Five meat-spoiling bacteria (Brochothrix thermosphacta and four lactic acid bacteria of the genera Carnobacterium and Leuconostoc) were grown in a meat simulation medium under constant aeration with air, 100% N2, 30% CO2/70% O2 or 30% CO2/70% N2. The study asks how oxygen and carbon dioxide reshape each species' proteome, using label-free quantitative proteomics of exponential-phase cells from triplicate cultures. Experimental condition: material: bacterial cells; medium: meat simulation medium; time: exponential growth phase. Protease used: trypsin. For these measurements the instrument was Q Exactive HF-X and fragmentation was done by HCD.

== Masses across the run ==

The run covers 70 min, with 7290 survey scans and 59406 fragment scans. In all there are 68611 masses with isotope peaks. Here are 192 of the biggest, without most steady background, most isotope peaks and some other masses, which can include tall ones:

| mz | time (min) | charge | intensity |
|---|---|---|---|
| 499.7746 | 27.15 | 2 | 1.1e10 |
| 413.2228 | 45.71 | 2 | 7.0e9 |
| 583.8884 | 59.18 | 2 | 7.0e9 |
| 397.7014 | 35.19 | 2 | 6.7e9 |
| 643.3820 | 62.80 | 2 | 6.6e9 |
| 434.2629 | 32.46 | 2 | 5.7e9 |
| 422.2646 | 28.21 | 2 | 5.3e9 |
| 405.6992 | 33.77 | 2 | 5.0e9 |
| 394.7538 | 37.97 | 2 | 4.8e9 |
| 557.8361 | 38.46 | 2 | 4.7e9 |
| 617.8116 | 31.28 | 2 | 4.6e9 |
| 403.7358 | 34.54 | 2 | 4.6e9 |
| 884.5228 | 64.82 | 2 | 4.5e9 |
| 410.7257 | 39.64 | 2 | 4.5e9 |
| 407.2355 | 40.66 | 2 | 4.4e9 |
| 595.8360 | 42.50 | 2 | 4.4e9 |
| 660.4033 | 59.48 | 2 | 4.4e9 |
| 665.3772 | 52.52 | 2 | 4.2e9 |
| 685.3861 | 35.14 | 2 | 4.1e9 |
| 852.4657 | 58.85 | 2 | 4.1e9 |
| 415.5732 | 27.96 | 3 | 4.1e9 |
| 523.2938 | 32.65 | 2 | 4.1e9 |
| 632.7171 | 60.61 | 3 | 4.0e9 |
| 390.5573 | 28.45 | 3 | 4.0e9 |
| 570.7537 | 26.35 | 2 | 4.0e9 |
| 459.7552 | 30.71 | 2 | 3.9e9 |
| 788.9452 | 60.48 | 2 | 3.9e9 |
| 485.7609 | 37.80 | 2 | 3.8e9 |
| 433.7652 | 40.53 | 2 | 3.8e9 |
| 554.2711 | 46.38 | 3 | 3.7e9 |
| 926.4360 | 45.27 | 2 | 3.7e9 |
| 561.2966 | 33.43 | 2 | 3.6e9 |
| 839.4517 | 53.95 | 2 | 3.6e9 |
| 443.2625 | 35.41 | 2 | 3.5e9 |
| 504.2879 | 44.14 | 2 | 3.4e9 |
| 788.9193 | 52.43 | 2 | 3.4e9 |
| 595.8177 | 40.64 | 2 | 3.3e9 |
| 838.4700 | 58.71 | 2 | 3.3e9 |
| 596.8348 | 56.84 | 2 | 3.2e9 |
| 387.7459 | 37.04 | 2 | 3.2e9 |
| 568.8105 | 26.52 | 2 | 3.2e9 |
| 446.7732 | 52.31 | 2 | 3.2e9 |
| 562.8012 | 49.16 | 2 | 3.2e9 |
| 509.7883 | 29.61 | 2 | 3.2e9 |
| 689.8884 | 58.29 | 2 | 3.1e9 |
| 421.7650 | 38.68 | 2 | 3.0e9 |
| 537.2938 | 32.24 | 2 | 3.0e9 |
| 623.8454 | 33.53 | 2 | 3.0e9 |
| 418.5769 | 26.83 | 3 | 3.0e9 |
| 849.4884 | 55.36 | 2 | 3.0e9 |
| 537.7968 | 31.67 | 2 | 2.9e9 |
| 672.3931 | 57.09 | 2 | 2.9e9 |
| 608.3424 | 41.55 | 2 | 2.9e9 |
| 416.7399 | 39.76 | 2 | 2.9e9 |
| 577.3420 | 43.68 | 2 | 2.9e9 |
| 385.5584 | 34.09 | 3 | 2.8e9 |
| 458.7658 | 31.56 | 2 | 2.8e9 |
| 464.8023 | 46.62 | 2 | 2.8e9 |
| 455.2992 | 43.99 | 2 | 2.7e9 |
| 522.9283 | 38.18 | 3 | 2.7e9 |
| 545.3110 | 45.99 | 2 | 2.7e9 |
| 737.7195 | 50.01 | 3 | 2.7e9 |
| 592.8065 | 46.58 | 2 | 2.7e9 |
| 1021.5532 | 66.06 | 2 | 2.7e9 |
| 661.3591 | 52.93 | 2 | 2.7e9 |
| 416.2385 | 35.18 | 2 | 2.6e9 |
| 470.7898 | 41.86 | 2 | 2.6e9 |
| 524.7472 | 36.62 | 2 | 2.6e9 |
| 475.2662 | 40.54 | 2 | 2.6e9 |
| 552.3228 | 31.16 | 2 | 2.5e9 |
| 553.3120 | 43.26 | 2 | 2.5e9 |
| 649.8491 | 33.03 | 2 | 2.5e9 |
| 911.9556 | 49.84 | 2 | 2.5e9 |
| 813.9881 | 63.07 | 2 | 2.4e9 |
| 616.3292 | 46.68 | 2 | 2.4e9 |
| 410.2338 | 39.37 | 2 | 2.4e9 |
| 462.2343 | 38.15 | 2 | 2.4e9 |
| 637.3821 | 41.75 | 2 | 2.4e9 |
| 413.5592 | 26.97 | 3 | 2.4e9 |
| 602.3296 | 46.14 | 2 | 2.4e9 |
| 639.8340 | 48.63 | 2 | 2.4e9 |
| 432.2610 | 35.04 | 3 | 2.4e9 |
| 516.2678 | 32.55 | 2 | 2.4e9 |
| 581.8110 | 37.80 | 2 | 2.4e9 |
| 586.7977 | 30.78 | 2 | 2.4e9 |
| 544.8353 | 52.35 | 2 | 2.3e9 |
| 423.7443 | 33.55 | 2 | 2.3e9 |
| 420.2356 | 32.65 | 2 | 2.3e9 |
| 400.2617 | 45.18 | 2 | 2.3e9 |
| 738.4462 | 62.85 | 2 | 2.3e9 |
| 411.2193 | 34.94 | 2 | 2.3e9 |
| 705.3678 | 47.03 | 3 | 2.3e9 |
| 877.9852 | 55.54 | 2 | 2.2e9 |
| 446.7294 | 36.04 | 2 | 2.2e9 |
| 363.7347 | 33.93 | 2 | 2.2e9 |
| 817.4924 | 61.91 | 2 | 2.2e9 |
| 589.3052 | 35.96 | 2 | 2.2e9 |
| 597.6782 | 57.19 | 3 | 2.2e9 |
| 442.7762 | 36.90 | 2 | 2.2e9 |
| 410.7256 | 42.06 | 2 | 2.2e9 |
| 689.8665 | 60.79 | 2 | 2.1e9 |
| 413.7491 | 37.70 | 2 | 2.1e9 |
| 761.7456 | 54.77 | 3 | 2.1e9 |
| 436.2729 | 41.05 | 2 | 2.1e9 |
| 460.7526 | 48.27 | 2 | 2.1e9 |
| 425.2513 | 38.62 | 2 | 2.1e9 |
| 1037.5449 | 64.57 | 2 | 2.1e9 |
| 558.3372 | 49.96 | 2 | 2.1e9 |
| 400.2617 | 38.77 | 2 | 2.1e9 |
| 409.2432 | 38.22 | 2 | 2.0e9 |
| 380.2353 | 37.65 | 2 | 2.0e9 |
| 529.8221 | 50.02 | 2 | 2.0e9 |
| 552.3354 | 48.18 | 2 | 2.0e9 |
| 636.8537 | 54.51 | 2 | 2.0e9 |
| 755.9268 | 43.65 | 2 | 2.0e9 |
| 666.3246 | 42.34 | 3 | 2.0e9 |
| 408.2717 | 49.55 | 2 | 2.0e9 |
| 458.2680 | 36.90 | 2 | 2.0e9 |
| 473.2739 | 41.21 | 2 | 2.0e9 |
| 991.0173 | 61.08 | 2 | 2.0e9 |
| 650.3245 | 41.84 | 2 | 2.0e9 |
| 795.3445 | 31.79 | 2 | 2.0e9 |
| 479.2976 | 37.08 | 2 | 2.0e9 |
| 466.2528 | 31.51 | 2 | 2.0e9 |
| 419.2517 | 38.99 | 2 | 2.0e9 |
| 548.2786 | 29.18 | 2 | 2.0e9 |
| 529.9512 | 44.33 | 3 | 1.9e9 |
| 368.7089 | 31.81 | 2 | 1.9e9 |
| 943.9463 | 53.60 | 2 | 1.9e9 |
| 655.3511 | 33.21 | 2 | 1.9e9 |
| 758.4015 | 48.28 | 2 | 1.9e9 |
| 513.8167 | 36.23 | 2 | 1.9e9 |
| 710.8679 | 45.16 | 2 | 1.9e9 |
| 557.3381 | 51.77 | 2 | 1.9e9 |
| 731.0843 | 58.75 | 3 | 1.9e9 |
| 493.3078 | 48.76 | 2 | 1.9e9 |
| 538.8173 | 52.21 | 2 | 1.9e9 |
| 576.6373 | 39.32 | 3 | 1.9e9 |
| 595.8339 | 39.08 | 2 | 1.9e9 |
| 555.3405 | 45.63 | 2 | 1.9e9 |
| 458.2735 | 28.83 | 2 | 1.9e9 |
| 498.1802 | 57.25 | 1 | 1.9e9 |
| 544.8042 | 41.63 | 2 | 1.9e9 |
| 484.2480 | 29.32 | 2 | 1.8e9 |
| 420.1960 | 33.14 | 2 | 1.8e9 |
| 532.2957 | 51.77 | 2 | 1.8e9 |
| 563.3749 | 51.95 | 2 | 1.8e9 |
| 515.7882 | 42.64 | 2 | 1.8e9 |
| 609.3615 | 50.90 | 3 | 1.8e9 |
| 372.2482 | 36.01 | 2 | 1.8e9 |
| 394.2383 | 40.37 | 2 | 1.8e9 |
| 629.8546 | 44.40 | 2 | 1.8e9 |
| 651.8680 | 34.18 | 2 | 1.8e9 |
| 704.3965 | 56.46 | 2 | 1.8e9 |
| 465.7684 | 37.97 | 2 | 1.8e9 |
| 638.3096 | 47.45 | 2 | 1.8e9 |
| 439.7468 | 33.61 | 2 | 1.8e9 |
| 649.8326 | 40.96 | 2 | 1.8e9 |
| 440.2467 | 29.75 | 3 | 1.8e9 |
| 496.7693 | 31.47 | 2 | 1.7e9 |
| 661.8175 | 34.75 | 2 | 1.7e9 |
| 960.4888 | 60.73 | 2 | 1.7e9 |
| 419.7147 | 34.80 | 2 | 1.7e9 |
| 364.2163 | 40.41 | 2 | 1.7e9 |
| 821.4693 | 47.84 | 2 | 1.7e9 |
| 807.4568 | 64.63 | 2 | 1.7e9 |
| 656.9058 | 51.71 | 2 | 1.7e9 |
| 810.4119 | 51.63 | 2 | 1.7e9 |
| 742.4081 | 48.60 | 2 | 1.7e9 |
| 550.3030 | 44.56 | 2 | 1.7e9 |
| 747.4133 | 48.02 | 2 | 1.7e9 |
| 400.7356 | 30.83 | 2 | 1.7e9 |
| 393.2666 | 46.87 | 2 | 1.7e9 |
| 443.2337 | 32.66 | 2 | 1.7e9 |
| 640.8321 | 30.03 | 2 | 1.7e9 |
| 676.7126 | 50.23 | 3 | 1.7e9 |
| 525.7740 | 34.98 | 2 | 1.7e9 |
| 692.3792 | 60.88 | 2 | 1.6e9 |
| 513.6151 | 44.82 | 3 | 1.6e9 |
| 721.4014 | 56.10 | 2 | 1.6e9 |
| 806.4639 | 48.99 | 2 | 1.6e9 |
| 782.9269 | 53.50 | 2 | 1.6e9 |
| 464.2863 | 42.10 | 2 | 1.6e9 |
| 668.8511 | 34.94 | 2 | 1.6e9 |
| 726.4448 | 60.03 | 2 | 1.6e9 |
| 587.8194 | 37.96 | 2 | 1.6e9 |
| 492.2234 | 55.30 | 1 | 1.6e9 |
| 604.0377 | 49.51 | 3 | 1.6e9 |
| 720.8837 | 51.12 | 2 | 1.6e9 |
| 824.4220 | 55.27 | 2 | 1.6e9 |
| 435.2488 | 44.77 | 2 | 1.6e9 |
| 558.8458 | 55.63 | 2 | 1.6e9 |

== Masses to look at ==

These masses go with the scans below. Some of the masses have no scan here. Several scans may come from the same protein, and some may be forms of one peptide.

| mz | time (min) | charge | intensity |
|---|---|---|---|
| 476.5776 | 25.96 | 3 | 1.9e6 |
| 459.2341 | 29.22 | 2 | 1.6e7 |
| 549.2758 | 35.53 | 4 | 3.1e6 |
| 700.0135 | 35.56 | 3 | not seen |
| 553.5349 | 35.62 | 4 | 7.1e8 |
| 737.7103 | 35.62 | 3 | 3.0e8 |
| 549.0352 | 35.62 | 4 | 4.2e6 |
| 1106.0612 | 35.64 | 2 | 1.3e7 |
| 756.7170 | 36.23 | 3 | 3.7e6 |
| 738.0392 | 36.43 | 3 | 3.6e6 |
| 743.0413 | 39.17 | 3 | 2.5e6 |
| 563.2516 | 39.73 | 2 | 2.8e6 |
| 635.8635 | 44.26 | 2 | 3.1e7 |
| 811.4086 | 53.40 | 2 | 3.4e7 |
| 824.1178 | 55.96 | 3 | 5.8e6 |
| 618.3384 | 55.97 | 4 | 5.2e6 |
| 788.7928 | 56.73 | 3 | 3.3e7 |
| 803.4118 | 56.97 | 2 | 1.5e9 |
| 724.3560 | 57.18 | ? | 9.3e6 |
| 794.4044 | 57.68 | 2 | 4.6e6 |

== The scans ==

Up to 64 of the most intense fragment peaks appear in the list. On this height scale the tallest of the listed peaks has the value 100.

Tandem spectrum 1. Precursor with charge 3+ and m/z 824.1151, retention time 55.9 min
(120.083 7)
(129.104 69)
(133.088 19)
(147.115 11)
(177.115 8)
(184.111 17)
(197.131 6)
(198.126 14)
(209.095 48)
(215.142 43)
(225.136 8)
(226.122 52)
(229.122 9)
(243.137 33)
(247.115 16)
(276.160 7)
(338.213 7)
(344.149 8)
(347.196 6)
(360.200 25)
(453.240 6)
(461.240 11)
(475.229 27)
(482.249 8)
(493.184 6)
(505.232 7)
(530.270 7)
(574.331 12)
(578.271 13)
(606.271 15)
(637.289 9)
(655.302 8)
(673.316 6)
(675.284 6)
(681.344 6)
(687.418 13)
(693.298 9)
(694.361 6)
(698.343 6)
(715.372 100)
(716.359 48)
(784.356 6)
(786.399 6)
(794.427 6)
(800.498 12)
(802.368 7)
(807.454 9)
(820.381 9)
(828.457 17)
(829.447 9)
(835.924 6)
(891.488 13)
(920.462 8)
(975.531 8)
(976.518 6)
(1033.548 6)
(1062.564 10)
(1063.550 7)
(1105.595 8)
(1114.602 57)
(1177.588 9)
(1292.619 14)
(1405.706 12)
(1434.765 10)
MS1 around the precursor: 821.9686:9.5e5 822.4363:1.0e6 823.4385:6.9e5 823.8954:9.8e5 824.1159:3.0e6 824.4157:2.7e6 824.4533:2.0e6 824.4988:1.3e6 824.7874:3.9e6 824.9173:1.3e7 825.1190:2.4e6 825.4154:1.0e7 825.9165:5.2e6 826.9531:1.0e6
Marked peaks: y1 +K (147.115), y2 +E (276.160), y3 +A (347.196), y4 +N (461.240), y5 +I (574.331), y6 +I (687.418), y7 +I (800.498), y13 (1434.765), y16^2 +PHI (891.488), y20^2 (1114.602), b14^2 (786.399), b15^2 +V (835.924), b19^2 (1062.564), y1-H2O (129.104), y20-H2O^2 (1105.595), b2-H2O (225.136), b2-NH3 (226.122), b8-H2O^2 (453.240), internal PTFTPH (681.344), imm(F) (120.083)
Best candidate: NKPTFTPHIDTGDFVIIINAEK
How sure: good, 90%
Could also be: nothing close
Protein: Large ribosomal subunit protein uL13 (rplM, A0A1D2KUI6)
Probable co-eluting peptide: EILDDSFIPIDNEK/2 at m/z 824.42, with b2 (243.137), y4 (505.232), b6 (673.316), y6 (715.372), b7 (820.381), y7 (828.457), y8 (975.531), y10 (1177.588), y11 (1292.619), y12 (1405.706)

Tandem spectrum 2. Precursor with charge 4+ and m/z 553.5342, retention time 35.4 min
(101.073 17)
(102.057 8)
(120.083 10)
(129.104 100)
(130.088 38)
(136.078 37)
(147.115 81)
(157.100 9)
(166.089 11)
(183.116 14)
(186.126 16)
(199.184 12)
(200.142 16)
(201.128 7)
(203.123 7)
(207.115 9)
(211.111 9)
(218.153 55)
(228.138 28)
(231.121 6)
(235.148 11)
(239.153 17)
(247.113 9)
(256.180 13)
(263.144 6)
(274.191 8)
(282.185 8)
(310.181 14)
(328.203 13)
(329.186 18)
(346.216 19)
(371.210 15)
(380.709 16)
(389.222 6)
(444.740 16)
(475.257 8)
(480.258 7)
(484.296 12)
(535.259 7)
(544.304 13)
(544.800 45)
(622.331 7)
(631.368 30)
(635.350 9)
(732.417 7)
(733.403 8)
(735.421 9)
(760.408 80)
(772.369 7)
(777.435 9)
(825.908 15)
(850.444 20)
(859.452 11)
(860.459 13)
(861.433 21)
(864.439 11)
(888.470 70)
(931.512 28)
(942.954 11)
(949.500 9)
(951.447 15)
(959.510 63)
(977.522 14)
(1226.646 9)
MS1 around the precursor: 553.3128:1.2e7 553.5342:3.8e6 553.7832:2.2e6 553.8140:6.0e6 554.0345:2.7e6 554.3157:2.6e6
Marked peaks: y1 +K (147.115), y2 +Y (310.181), y5 +PVE (635.350), y7 +QS (850.444), y11 (1226.646), y15^2 (825.908), y16^2 +A (861.433), y17^2 +Y (942.954), b2 +LN (228.138), y1-H2O (129.104), y1-NH3 (130.088), b2-NH3 (211.111), a2 (200.142), imm(Q) (101.073), imm(E) (102.057), imm(Y) (136.078)
Best candidate: LNVYAGTEHPHAAQSPVEYK
How sure: good, 90%
Could also be: nothing close
Protein: Large ribosomal subunit protein uL13 (rplM, A0A1D2KUI6)

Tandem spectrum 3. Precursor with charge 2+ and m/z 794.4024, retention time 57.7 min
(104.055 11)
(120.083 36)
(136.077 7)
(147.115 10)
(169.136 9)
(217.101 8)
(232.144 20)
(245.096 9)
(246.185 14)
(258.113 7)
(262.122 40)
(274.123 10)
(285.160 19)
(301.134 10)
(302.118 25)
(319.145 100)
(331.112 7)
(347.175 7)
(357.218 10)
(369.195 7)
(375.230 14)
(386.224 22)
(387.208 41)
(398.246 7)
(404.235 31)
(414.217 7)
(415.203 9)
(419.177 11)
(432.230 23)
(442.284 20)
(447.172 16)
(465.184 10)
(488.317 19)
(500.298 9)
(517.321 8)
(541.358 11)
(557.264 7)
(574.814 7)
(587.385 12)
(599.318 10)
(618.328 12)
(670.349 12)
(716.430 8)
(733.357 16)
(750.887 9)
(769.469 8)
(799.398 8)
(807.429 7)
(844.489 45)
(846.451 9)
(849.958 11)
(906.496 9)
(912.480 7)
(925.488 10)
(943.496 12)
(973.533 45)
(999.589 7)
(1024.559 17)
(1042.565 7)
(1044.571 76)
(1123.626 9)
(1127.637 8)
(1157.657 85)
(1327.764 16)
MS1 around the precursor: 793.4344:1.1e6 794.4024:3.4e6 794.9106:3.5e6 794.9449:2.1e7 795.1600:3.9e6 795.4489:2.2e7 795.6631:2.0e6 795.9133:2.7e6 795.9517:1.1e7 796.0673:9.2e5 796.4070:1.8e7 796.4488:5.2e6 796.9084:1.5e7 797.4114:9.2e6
Marked peaks: no ion series assigned
Best candidate: unassigned

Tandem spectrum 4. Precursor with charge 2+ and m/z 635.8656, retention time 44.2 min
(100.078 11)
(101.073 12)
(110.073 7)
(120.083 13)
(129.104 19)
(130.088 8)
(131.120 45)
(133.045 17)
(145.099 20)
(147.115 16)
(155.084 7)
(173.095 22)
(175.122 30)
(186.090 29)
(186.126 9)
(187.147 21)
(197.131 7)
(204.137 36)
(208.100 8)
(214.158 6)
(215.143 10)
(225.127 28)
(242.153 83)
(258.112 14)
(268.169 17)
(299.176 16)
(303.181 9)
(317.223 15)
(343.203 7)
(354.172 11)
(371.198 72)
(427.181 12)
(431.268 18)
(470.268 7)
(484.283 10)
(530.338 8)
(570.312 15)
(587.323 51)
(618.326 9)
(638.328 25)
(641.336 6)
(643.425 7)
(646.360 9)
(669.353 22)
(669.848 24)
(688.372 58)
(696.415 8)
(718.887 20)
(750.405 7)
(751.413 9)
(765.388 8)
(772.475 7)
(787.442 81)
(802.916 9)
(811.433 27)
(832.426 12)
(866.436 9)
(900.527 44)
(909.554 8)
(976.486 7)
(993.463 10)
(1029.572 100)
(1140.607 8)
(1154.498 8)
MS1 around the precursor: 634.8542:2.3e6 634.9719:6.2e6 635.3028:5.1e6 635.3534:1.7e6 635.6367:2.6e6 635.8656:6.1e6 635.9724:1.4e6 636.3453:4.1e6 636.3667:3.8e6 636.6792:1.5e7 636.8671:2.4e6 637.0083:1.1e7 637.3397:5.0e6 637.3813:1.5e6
Marked peaks: y1 +R (175.122), y5 (587.323), y6 +T (688.372), y7 +V (787.442), y8 +I (900.527), y9 +E (1029.572), b2 +LQ (242.153), b3 +E (371.198), b4 +I (484.283), y10-NH3 (1140.607), y10-H2O^2 (570.312), b2-NH3 (225.127), b3-NH3 (354.172), a2 (214.158), a3 (343.203), internal QE (258.112), internal QEIV (470.268), imm(Q) (101.073)
Best candidate: LQEIVTPSIDR
How sure: good, 95%
Could also be: nothing close
Protein: 23S rRNA (Uracil(1939)-C(5))-methyltransferase RlmD (CNY62_10250, A0A1D2LG05)
Probable co-eluting peptide: ATIGQVGNEQHELVNIGK/3 at m/z 636.35, with y1 (147.115), b2 (173.095), y2 (204.137), y3 (317.223), y4 (431.268), y5 (530.338), y6 (643.425)

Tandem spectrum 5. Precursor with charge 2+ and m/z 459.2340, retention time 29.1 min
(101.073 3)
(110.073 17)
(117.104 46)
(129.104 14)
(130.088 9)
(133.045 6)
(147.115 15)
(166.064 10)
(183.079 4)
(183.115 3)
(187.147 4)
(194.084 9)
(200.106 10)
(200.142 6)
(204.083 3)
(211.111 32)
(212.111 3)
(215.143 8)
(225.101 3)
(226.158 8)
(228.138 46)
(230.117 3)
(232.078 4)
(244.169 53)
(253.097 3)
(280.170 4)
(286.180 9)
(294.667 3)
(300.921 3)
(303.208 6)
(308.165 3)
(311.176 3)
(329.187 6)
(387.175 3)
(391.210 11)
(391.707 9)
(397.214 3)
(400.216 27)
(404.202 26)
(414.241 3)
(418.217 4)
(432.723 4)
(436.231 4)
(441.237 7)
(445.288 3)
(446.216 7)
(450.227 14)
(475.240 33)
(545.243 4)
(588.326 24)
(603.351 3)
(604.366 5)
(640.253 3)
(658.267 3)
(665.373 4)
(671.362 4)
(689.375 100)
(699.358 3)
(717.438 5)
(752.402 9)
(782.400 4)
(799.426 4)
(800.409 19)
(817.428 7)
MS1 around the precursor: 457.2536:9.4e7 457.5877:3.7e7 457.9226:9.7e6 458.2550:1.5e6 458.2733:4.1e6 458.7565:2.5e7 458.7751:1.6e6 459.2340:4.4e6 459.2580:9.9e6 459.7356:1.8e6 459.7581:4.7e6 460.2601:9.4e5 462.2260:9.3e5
Marked peaks: y1 +K (147.115), y5 (445.288), y7 +GY (665.373), y8 +S (752.402), b1 +[Formyl]-H (166.064), b2 +S (253.097), b7 (658.267), y1-H2O (129.104), y1-NH3 (130.088), b7-H2O (640.253), a2 (225.101), precursor-H2O^2 (450.227), imm(H) (110.073)
Best candidate: [Formyl]-HSGYAGGLK
How sure: tentative, 40%
Could also be: another sequence or form - tentative, 60%
Protein: Large ribosomal subunit protein uL13 (rplM, A0A1D2KUI6), if the peptide is right

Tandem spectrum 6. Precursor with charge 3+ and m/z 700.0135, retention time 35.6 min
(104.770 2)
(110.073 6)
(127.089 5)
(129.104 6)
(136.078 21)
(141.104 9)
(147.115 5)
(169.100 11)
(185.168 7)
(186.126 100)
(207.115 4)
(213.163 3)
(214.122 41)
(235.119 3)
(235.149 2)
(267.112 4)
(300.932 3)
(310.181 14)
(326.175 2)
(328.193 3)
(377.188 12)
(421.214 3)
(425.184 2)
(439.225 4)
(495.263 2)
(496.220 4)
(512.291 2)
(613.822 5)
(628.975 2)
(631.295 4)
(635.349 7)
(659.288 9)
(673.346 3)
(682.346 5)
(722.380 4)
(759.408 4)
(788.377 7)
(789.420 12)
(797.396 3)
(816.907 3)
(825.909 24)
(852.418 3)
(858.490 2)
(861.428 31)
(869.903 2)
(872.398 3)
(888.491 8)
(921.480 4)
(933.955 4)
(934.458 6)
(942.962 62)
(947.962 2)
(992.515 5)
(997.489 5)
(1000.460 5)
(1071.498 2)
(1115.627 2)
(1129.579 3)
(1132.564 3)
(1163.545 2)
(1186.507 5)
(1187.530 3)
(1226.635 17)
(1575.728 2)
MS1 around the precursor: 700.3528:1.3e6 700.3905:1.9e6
Compared with scan 2, this peptide measures about 113.09 Da lighter. Recurring here: that scan's y1, y2, y5, y11, y15^2, y16^2 and y17^2.
Marked peaks: y1 +K (147.115), y2 +Y (310.181), y3 +E (439.225), y5 +PV (635.349), y6 +S (722.380), y8 +AQ (921.480), y9 +A (992.515), y10 +H (1129.579), y11 +P (1226.635), y11^2 (613.822), y12^2 +H (682.346), y14^2 +TE (797.396), y15^2 +G (825.909), y16^2 +A (861.428), y17^2 +Y (942.962), y17^3 (628.975), b2 +NV (214.122), b3 +Y (377.188), b8 (872.398), y1-H2O (129.104), y3-H2O (421.214), y12-H2O^2 (673.346), y15-H2O^2 (816.907), y16-H2O^2 (852.418), y17-H2O^2 (933.955), a2 (186.126), internal EH (267.112), internal PVE (326.175), internal GTEH (425.184), imm(H) (110.073), imm(Y) (136.078), y17-H2O^2 13C (934.458)
Best candidate: NVYAGTEHPHAAQSPVEYK
How sure: firm, 99%
Could also be: nothing close
Protein: Large ribosomal subunit protein uL13 (rplM, A0A1D2KUI6)

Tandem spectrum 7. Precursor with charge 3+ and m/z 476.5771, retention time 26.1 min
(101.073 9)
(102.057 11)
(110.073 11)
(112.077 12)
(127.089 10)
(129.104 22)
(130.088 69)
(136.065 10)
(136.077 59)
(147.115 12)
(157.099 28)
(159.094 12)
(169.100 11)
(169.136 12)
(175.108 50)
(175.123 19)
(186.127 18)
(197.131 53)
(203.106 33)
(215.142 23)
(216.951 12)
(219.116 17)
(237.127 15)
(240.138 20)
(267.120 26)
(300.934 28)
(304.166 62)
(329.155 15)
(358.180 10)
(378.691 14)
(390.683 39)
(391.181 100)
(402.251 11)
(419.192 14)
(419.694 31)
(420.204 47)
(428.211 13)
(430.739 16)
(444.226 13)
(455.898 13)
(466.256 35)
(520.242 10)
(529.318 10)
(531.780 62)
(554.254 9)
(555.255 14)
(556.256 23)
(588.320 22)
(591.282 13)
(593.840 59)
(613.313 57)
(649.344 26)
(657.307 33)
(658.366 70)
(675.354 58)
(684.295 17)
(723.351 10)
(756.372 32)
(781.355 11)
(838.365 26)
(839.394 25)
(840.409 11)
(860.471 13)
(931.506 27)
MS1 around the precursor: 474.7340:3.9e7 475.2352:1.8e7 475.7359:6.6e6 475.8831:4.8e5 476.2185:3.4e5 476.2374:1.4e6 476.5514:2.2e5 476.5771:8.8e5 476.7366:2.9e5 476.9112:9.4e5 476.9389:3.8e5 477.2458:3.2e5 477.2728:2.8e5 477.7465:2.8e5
Marked peaks: y1 +R (175.123), y3 +VQ (402.251), y5 +GE (588.320), y6 +S (675.354), y7 +K[Carbamidomethyl] (860.471), y7^2 (430.739), y8 +A (931.506), y8^2 (466.256), y9^2 +M (531.780), y10^2 +Y (613.313), b2 +TT (203.106), b7 (840.409), a2 (175.108), imm(Q) (101.073), imm(E) (102.057), imm(Y) (136.077)
Best candidate: TTYMAK[Carbamidomethyl]SGEVQR
How sure: fair, 75%
Could also be: another sequence or form - speculative, 25%
Protein: Large ribosomal subunit protein uL13 (rplM, A0A1D2KUI6), if the peptide is right

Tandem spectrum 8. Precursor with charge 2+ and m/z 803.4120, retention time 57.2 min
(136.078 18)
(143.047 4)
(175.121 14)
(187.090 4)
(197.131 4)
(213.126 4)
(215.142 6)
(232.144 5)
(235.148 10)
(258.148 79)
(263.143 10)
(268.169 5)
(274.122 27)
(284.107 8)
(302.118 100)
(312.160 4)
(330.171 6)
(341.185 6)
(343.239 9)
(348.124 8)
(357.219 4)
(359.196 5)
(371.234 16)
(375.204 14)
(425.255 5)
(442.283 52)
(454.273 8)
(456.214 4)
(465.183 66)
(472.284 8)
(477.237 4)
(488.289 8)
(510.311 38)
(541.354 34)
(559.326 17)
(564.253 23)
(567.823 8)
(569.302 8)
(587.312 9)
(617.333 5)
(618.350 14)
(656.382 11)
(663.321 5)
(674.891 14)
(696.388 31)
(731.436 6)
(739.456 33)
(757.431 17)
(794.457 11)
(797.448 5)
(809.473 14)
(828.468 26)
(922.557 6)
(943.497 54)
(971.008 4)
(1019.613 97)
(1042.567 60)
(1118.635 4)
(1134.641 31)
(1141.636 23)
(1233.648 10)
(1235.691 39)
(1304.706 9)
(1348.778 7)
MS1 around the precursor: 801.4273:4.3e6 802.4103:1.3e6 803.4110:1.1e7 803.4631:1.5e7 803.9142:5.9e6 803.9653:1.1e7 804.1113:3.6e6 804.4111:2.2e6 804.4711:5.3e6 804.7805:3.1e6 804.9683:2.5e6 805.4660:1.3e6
Marked peaks: y1 +R (175.121), y2 +G (232.144), y4 +PL (442.283), y5 +V (541.354), y6 +D (656.382), y7 +T (757.431), y8 +A (828.468), y9 +D (943.497), y10 +V (1042.567), y11 +V (1141.636), y12 +Y (1304.706), b2 +DW (302.118), b3 +Y (465.183), b4 +V (564.253), b5 +V (663.321), y4-NH3 (425.255), b2-H2O (284.107), a2 (274.122), internal VP (197.131), internal YV-CO (235.148), internal YV (263.143), internal PLG (268.169), internal DVP (312.160), internal YVVD (477.237), imm(Y) (136.078)
Best candidate: DWYVVDATDVPLGR
How sure: firm, 99%
Could also be: nothing close
Protein: Large ribosomal subunit protein uL13 (rplM, A0A1D2KUI6)
Probable co-eluting peptide: SGLLTDPLLHAIAER/2 at m/z 803.46, with b3 (258.148), b4 (371.234), y3 (375.204), b5 (472.284), y4 (488.289), y5 (559.326), b6 (587.312), y6 (696.388), b8 (797.448), y7 (809.473), y8 (922.557), y9 (1019.613), b11 (1118.635), y10 (1134.641), y11 (1235.691), y12 (1348.778)

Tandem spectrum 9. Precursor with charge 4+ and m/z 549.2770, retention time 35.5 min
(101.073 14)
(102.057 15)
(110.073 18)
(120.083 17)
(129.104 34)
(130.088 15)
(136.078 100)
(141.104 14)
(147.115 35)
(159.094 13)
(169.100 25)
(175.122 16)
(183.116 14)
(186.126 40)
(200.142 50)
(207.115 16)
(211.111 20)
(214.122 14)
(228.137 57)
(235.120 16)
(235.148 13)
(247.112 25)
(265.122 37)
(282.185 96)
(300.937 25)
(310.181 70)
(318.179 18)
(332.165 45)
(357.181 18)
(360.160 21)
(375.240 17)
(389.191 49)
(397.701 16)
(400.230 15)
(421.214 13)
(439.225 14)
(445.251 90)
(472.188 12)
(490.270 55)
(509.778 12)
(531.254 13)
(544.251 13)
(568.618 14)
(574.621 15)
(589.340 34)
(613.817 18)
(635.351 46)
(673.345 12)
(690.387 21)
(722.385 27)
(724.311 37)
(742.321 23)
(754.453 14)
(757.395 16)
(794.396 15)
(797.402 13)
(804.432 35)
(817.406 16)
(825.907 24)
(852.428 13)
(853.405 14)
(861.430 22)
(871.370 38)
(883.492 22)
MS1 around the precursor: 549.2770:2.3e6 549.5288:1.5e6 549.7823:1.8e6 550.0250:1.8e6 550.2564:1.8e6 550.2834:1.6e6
Marked peaks: no ion series assigned
Best candidate: no confident match

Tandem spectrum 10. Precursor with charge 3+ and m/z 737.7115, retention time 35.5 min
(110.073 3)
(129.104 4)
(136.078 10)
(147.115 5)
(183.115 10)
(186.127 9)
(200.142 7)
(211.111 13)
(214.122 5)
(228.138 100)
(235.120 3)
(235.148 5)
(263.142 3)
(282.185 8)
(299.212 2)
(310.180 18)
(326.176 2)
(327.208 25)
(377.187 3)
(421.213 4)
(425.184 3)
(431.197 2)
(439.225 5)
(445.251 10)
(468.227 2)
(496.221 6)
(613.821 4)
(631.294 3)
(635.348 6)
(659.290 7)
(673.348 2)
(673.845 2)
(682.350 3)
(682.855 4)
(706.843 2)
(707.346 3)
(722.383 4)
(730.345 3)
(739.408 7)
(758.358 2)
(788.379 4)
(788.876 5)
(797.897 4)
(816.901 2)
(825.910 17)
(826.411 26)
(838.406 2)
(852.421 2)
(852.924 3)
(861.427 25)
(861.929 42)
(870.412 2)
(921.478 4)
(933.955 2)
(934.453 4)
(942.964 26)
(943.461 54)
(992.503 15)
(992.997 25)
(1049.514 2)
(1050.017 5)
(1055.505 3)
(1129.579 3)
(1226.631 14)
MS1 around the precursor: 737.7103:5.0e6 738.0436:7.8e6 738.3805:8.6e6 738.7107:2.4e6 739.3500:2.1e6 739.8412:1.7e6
Same neutral mass as scan 2, in a different charge state and at about the same time. The peaks in common include scan 2's b2, y1, y2, y5, y11, y15^2, y16^2 and y17^2.
Marked peaks: y1 +K (147.115), y2 +Y (310.180), y3 +E (439.225), y5 +PV (635.348), y6 +S (722.383), y8 +AQ (921.478), y10 +HA (1129.579), y11 +P (1226.631), y11^2 (613.821), y12^2 +H (682.350), y15^2 +GTE (825.910), y16^2 +A (861.427), y17^2 +Y (942.964), y19^2 +NV (1049.514), b2 +LN (228.138), b3 +V (327.208), y1-H2O (129.104), y3-H2O (421.213), y12-H2O^2 (673.348), y15-H2O^2 (816.901), y16-H2O^2 (852.421), y17-H2O^2 (933.955), y17-NH3^2 (934.453), b2-NH3 (211.111), a2 (200.142), a3 (299.212), internal NV-CO (186.127), internal NV (214.122), internal HP (235.120), internal VY-CO (235.148), internal VY (263.142), internal PVE (326.176), internal NVY (377.187), internal GTEH (425.184), imm(H) (110.073), imm(Y) (136.078), y12-H2O^2 13C (673.845), y12^2 13C (682.855), y15^2 13C (826.411), y16-H2O^2 13C (852.924), y16^2 13C (861.929), y17^2 13C (943.461), y19^2 13C (1050.017)
Best candidate: LNVYAGTEHPHAAQSPVEYK
How sure: firm, 99%
Could also be: nothing close
Protein: Large ribosomal subunit protein uL13 (rplM, A0A1D2KUI6)

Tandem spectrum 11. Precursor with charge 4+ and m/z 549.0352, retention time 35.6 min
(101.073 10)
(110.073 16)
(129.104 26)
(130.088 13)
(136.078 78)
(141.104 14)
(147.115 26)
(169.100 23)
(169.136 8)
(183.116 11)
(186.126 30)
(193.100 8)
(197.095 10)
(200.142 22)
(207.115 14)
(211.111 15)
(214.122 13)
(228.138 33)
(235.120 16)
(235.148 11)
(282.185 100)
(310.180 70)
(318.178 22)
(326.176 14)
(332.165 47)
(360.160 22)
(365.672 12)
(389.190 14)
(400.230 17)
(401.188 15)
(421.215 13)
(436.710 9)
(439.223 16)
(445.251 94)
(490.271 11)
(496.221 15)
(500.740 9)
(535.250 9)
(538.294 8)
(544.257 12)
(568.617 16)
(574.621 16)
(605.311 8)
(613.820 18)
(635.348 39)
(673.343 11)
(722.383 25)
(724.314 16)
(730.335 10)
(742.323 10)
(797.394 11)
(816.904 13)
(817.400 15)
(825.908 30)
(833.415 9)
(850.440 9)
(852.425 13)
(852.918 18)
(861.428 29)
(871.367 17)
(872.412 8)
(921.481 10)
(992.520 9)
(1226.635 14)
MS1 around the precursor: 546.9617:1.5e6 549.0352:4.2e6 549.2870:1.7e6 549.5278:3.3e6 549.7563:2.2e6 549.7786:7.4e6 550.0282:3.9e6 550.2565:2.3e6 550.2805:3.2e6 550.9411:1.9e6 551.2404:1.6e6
Marked peaks: no ion series assigned
Best candidate: unidentified

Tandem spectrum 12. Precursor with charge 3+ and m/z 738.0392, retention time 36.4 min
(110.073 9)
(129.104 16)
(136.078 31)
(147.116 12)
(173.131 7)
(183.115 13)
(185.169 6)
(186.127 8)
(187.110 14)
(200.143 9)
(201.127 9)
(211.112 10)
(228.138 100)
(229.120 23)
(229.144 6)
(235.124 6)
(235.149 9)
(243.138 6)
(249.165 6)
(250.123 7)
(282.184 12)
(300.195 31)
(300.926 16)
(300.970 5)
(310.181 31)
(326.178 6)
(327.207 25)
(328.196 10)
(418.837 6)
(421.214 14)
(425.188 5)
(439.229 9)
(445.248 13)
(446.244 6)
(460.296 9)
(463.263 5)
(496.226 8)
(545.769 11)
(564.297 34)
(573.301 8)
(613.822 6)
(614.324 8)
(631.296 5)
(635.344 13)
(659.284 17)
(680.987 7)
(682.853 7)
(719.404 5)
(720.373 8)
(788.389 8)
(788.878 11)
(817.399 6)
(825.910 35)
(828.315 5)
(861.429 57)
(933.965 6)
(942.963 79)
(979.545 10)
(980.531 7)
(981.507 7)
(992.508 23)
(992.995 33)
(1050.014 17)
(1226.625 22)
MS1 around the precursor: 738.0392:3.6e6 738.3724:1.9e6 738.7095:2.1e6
Marked peaks: y1 +K (147.116), y2 +Y (310.181), y3 +E (439.229), y5 +PV (635.344), y9 (992.508), y11 +PH (1226.625), y11^2 (613.822), y15^2 (825.910), y16^2 +A (861.429), y17^2 +Y (942.963), b2 +LN (228.138), b3 +V (327.207), y1-H2O (129.104), y3-H2O (421.214), y14-H2O^2 (788.389), y15-NH3^2 (817.399), y17-H2O^2 (933.965), b2-NH3 (211.112), a2 (200.143), internal VE-CO (201.127), internal VE (229.120), internal HP (235.124), internal PVE (326.178), imm(H) (110.073), imm(Y) (136.078), y11^2 13C (614.324)
Best candidate: LNVYAGTEHPHAAQSPVEYK as its M+1 isotope
How sure: tentative, 50%
Could also be: LN[Deamidated]VYAGTEHPHAAQSPVEYK - speculative, 15%; another sequence or form - speculative, 35%
A deamidated peptide is hard to tell from a heavier isotope of the unmodified one.
Protein: Large ribosomal subunit protein uL13 (rplM, A0A1D2KUI6), if the peptide is right

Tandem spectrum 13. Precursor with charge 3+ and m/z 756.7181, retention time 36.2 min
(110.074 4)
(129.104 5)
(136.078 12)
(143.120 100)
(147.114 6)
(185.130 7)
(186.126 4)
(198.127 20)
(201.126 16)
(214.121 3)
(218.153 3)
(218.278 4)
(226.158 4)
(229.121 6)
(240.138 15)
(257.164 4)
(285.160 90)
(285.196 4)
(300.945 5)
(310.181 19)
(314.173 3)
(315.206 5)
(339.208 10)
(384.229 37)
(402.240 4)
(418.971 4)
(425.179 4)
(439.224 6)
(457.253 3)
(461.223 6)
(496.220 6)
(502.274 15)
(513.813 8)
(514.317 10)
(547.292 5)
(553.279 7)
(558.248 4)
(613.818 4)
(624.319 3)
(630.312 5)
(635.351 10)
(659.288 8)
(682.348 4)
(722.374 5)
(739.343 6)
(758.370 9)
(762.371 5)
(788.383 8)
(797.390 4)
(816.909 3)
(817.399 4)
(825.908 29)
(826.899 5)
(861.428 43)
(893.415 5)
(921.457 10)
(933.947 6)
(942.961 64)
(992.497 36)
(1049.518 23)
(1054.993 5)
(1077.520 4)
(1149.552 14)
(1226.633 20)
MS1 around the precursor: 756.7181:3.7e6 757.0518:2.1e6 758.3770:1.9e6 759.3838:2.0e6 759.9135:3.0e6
Relative to scan 10, the neutral mass is about 57.02 Da heavier. The peaks in common include that scan's y6, y11, y11^2, y12^2, y15^2, y16^2, y17^2 and y19^2. Shifted by that mass: scan 10's b2 to 285.160, b3 to 384.229.
Marked peaks: y1 +K (147.114), y2 +Y (310.181), y3 +E (439.224), y5 +PV (635.351), y6 +S (722.374), y11 (1226.633), y11^2 (613.818), y12^2 +H (682.348), y14^2 +TE (797.390), y15^2 +G (825.908), y16^2 +A (861.428), y17^2 +Y (942.961), y19^2 +NV (1049.518), b2 +[Carbamidomethyl]-LN (285.160), b3 +V (384.229), b4 +Y (547.292), b15^2 (817.399), y1-H2O (129.104), y14-H2O^2 (788.383), y15-H2O^2 (816.909), y17-H2O^2 (933.947), b11-NH3^2 (630.312), a1 (143.120), a2 (257.164), internal NV-CO (186.126), internal VE-CO (201.126), internal NV (214.121), internal VE (229.121), imm(H) (110.074), imm(Y) (136.078)
Best candidate: [Carbamidomethyl]-LNVYAGTEHPHAAQSPVEYK
How sure: good, 85%
Could also be: another sequence or form - speculative, 15%
Protein: Large ribosomal subunit protein uL13 (rplM, A0A1D2KUI6)

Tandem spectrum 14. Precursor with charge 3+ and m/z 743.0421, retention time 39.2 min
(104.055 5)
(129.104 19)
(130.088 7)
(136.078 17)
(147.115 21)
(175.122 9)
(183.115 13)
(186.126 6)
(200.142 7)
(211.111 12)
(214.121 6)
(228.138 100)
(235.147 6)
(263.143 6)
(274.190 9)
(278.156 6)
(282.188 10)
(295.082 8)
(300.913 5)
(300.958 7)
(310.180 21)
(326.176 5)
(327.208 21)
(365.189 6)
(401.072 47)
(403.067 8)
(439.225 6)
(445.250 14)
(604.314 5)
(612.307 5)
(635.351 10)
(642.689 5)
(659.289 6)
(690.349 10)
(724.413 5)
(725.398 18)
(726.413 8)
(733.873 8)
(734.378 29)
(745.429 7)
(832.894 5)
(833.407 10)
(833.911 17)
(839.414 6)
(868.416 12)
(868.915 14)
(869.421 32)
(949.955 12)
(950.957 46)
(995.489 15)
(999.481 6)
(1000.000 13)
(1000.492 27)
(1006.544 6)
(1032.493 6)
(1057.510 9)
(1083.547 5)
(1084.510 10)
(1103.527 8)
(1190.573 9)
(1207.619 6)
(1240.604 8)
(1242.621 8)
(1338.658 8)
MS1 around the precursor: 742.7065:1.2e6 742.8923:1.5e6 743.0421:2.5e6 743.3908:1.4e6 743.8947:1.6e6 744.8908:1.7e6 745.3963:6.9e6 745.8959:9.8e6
Marked peaks: y1 +K (147.115), y2 +Y (310.180), y3 +E (439.225), y5 +PV (635.351), y11 (1242.621), y12^2 +H (690.349), y15^2 +GTE (833.911), y16^2 +A (869.421), y17^2 +Y (950.957), y18^2 +V (1000.492), y19^2 +N (1057.510), b2 +LN (228.138), b3 +V (327.208), y1-H2O (129.104), y1-NH3 (130.088), y7-NH3 (833.407), b2-NH3 (211.111), b19-NH3^2 (1032.493), a2 (200.142), internal NV-CO (186.126), internal NV (214.121), internal VY-CO (235.147), internal VY (263.143), internal PVE (326.176), imm(Y) (136.078)
Best candidate: LNVYAGTEHPH[Oxidation]AAQSPVEYK
How sure: tentative, 45%
Could also be: LNVYAGTEHP[Oxidation]HAAQSPVEYK - speculative, 25%; another sequence or form - speculative, 30%
These differ only in where the modification sits.
Protein: Large ribosomal subunit protein uL13 (rplM, A0A1D2KUI6), if the peptide is right

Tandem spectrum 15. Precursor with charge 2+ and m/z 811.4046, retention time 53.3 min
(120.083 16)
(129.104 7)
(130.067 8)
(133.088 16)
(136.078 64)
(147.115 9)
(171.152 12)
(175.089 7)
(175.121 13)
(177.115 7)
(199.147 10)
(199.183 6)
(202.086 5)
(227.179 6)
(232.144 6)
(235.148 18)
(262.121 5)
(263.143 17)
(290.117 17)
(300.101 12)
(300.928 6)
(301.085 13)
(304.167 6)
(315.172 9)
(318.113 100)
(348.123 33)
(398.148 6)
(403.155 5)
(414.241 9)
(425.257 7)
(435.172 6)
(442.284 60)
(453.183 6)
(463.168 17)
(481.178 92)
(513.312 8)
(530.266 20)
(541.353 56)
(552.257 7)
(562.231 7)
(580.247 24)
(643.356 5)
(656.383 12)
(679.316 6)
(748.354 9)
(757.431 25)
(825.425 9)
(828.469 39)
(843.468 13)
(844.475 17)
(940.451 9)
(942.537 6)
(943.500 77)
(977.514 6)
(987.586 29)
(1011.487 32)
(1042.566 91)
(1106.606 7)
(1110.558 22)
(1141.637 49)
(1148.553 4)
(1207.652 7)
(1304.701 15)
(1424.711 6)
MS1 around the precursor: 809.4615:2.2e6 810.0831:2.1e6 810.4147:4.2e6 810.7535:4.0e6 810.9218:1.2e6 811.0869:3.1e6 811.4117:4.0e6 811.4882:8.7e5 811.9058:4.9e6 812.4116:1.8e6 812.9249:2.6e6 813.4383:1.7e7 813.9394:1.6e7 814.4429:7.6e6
Against scan 8, this peptide measures about 15.99 Da heavier. Recurring here: scan 8's y5, y6, y7, y8, y9, y10, y11 and y12. Moved by the same mass: scan 8's b3 to 481.178, b4 to 580.247, b5 to 679.316.
Marked peaks: y1 +R (175.121), y2 +G (232.144), y4 +PL (442.284), y5 +V (541.353), y6 +D (656.383), y7 +T (757.431), y8 +A (828.469), y9 +D (943.500), y10 +V (1042.566), y11 +V (1141.637), y12 +Y (1304.701), b2 +DW[Oxidation] (318.113), b3 +Y (481.178), b4 +V (580.247), b5 +V (679.316), y4-NH3 (425.257), b2-H2O (300.101), b3-H2O (463.168), a2 (290.117), a3 (453.183), a4 (552.257), internal VV-CO (171.152), internal VV (199.147), internal YV-CO (235.148), internal YV (263.143), imm(Y) (136.078)
Best candidate: DW[Oxidation]YVVDATDVPLGR
How sure: fair, 75%
Could also be: another sequence or form - speculative, 25%
Protein: Large ribosomal subunit protein uL13 (rplM, A0A1D2KUI6), if the peptide is right

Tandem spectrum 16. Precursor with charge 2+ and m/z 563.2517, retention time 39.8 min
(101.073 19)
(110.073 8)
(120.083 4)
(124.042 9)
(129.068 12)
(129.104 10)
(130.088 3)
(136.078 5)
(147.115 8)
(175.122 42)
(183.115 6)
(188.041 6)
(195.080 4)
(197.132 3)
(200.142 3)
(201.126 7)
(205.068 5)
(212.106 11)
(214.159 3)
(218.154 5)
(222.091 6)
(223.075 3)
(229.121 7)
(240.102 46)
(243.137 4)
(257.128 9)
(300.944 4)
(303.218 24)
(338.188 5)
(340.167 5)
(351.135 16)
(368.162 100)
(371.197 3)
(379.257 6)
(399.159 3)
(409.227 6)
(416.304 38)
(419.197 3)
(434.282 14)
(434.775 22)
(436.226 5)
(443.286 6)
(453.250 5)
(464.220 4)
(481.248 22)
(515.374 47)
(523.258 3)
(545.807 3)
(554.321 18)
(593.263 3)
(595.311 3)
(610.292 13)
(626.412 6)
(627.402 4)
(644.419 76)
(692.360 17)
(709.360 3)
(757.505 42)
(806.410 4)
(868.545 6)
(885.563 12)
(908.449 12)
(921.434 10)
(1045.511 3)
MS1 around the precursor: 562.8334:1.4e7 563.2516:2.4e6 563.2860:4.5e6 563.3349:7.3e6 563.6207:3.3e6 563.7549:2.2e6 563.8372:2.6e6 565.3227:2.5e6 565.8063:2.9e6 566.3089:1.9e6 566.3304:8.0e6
Marked peaks: y1 +R (175.122), y2 +Y (338.188), y3 +A (409.227), y4 +W (595.311), y5 +P (692.360), y6 +N (806.410), y7 +D (921.434), b2 +GM[Oxidation] (205.068), imm(Y) (136.078)
Best candidate: GM[Oxidation]DNPWAYR
How sure: good, 90%
Could also be: nothing close
Protein: 23S rRNA (Uracil(1939)-C(5))-methyltransferase RlmD (CNY62_10250, A0A1D2LG05)

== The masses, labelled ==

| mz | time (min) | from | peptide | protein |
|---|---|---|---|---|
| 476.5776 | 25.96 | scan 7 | TTYMAK[Carbamidomethyl]SGEVQR (uncertain) | rplM, if the peptide is right |
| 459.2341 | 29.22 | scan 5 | [Formyl]-HSGYAGGLK (only a guess) | rplM, if the peptide is right |
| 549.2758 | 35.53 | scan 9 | not assigned | - |
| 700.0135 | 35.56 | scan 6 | NVYAGTEHPHAAQSPVEYK | rplM |
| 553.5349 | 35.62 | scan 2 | LNVYAGTEHPHAAQSPVEYK | rplM |
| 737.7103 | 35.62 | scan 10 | LNVYAGTEHPHAAQSPVEYK | rplM |
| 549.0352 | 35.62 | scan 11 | not assigned | - |
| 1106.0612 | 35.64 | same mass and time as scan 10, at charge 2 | LNVYAGTEHPHAAQSPVEYK | rplM |
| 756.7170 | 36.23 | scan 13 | [Carbamidomethyl]-LNVYAGTEHPHAAQSPVEYK | rplM |
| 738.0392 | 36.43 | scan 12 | LNVYAGTEHPHAAQSPVEYK as its M+1 isotope (uncertain) | rplM, if the peptide is right |
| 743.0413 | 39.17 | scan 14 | LNVYAGTEHPH[Oxidation]AAQSPVEYK (only a guess) | rplM, if the peptide is right |
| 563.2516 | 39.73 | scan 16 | GM[Oxidation]DNPWAYR | 23S rRNA (Uracil(1939)-C(5))-methyltransferase RlmD (A0A1D2LG05) |
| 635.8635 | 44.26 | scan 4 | LQEIVTPSIDR | 23S rRNA (Uracil(1939)-C(5))-methyltransferase RlmD (A0A1D2LG05) |
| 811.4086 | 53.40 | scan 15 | DW[Oxidation]YVVDATDVPLGR (uncertain) | rplM, if the peptide is right |
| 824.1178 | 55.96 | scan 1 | NKPTFTPHIDTGDFVIIINAEK | rplM |
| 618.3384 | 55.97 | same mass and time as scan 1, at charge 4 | NKPTFTPHIDTGDFVIIINAEK | rplM |
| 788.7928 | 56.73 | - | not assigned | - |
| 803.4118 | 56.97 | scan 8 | DWYVVDATDVPLGR | rplM |
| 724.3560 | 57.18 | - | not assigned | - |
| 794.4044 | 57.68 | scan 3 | not assigned | - |

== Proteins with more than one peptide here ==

- Scans 1, 2, 6, 8, 10 and 13: 4 peptides of Large ribosomal subunit protein uL13 (rplM, A0A1D2KUI6). These scans cover residues 15-28, 41-62 and 123-142 of its 145 residues. Scans 5, 7, 12, 14 and 15 may belong here too.
- Scans 4 and 16: 2 peptides of 23S rRNA (Uracil(1939)-C(5))-methyltransferase RlmD (CNY62_10250, A0A1D2LG05). These scans cover residues 62-72 and 124-132 of its 457 residues.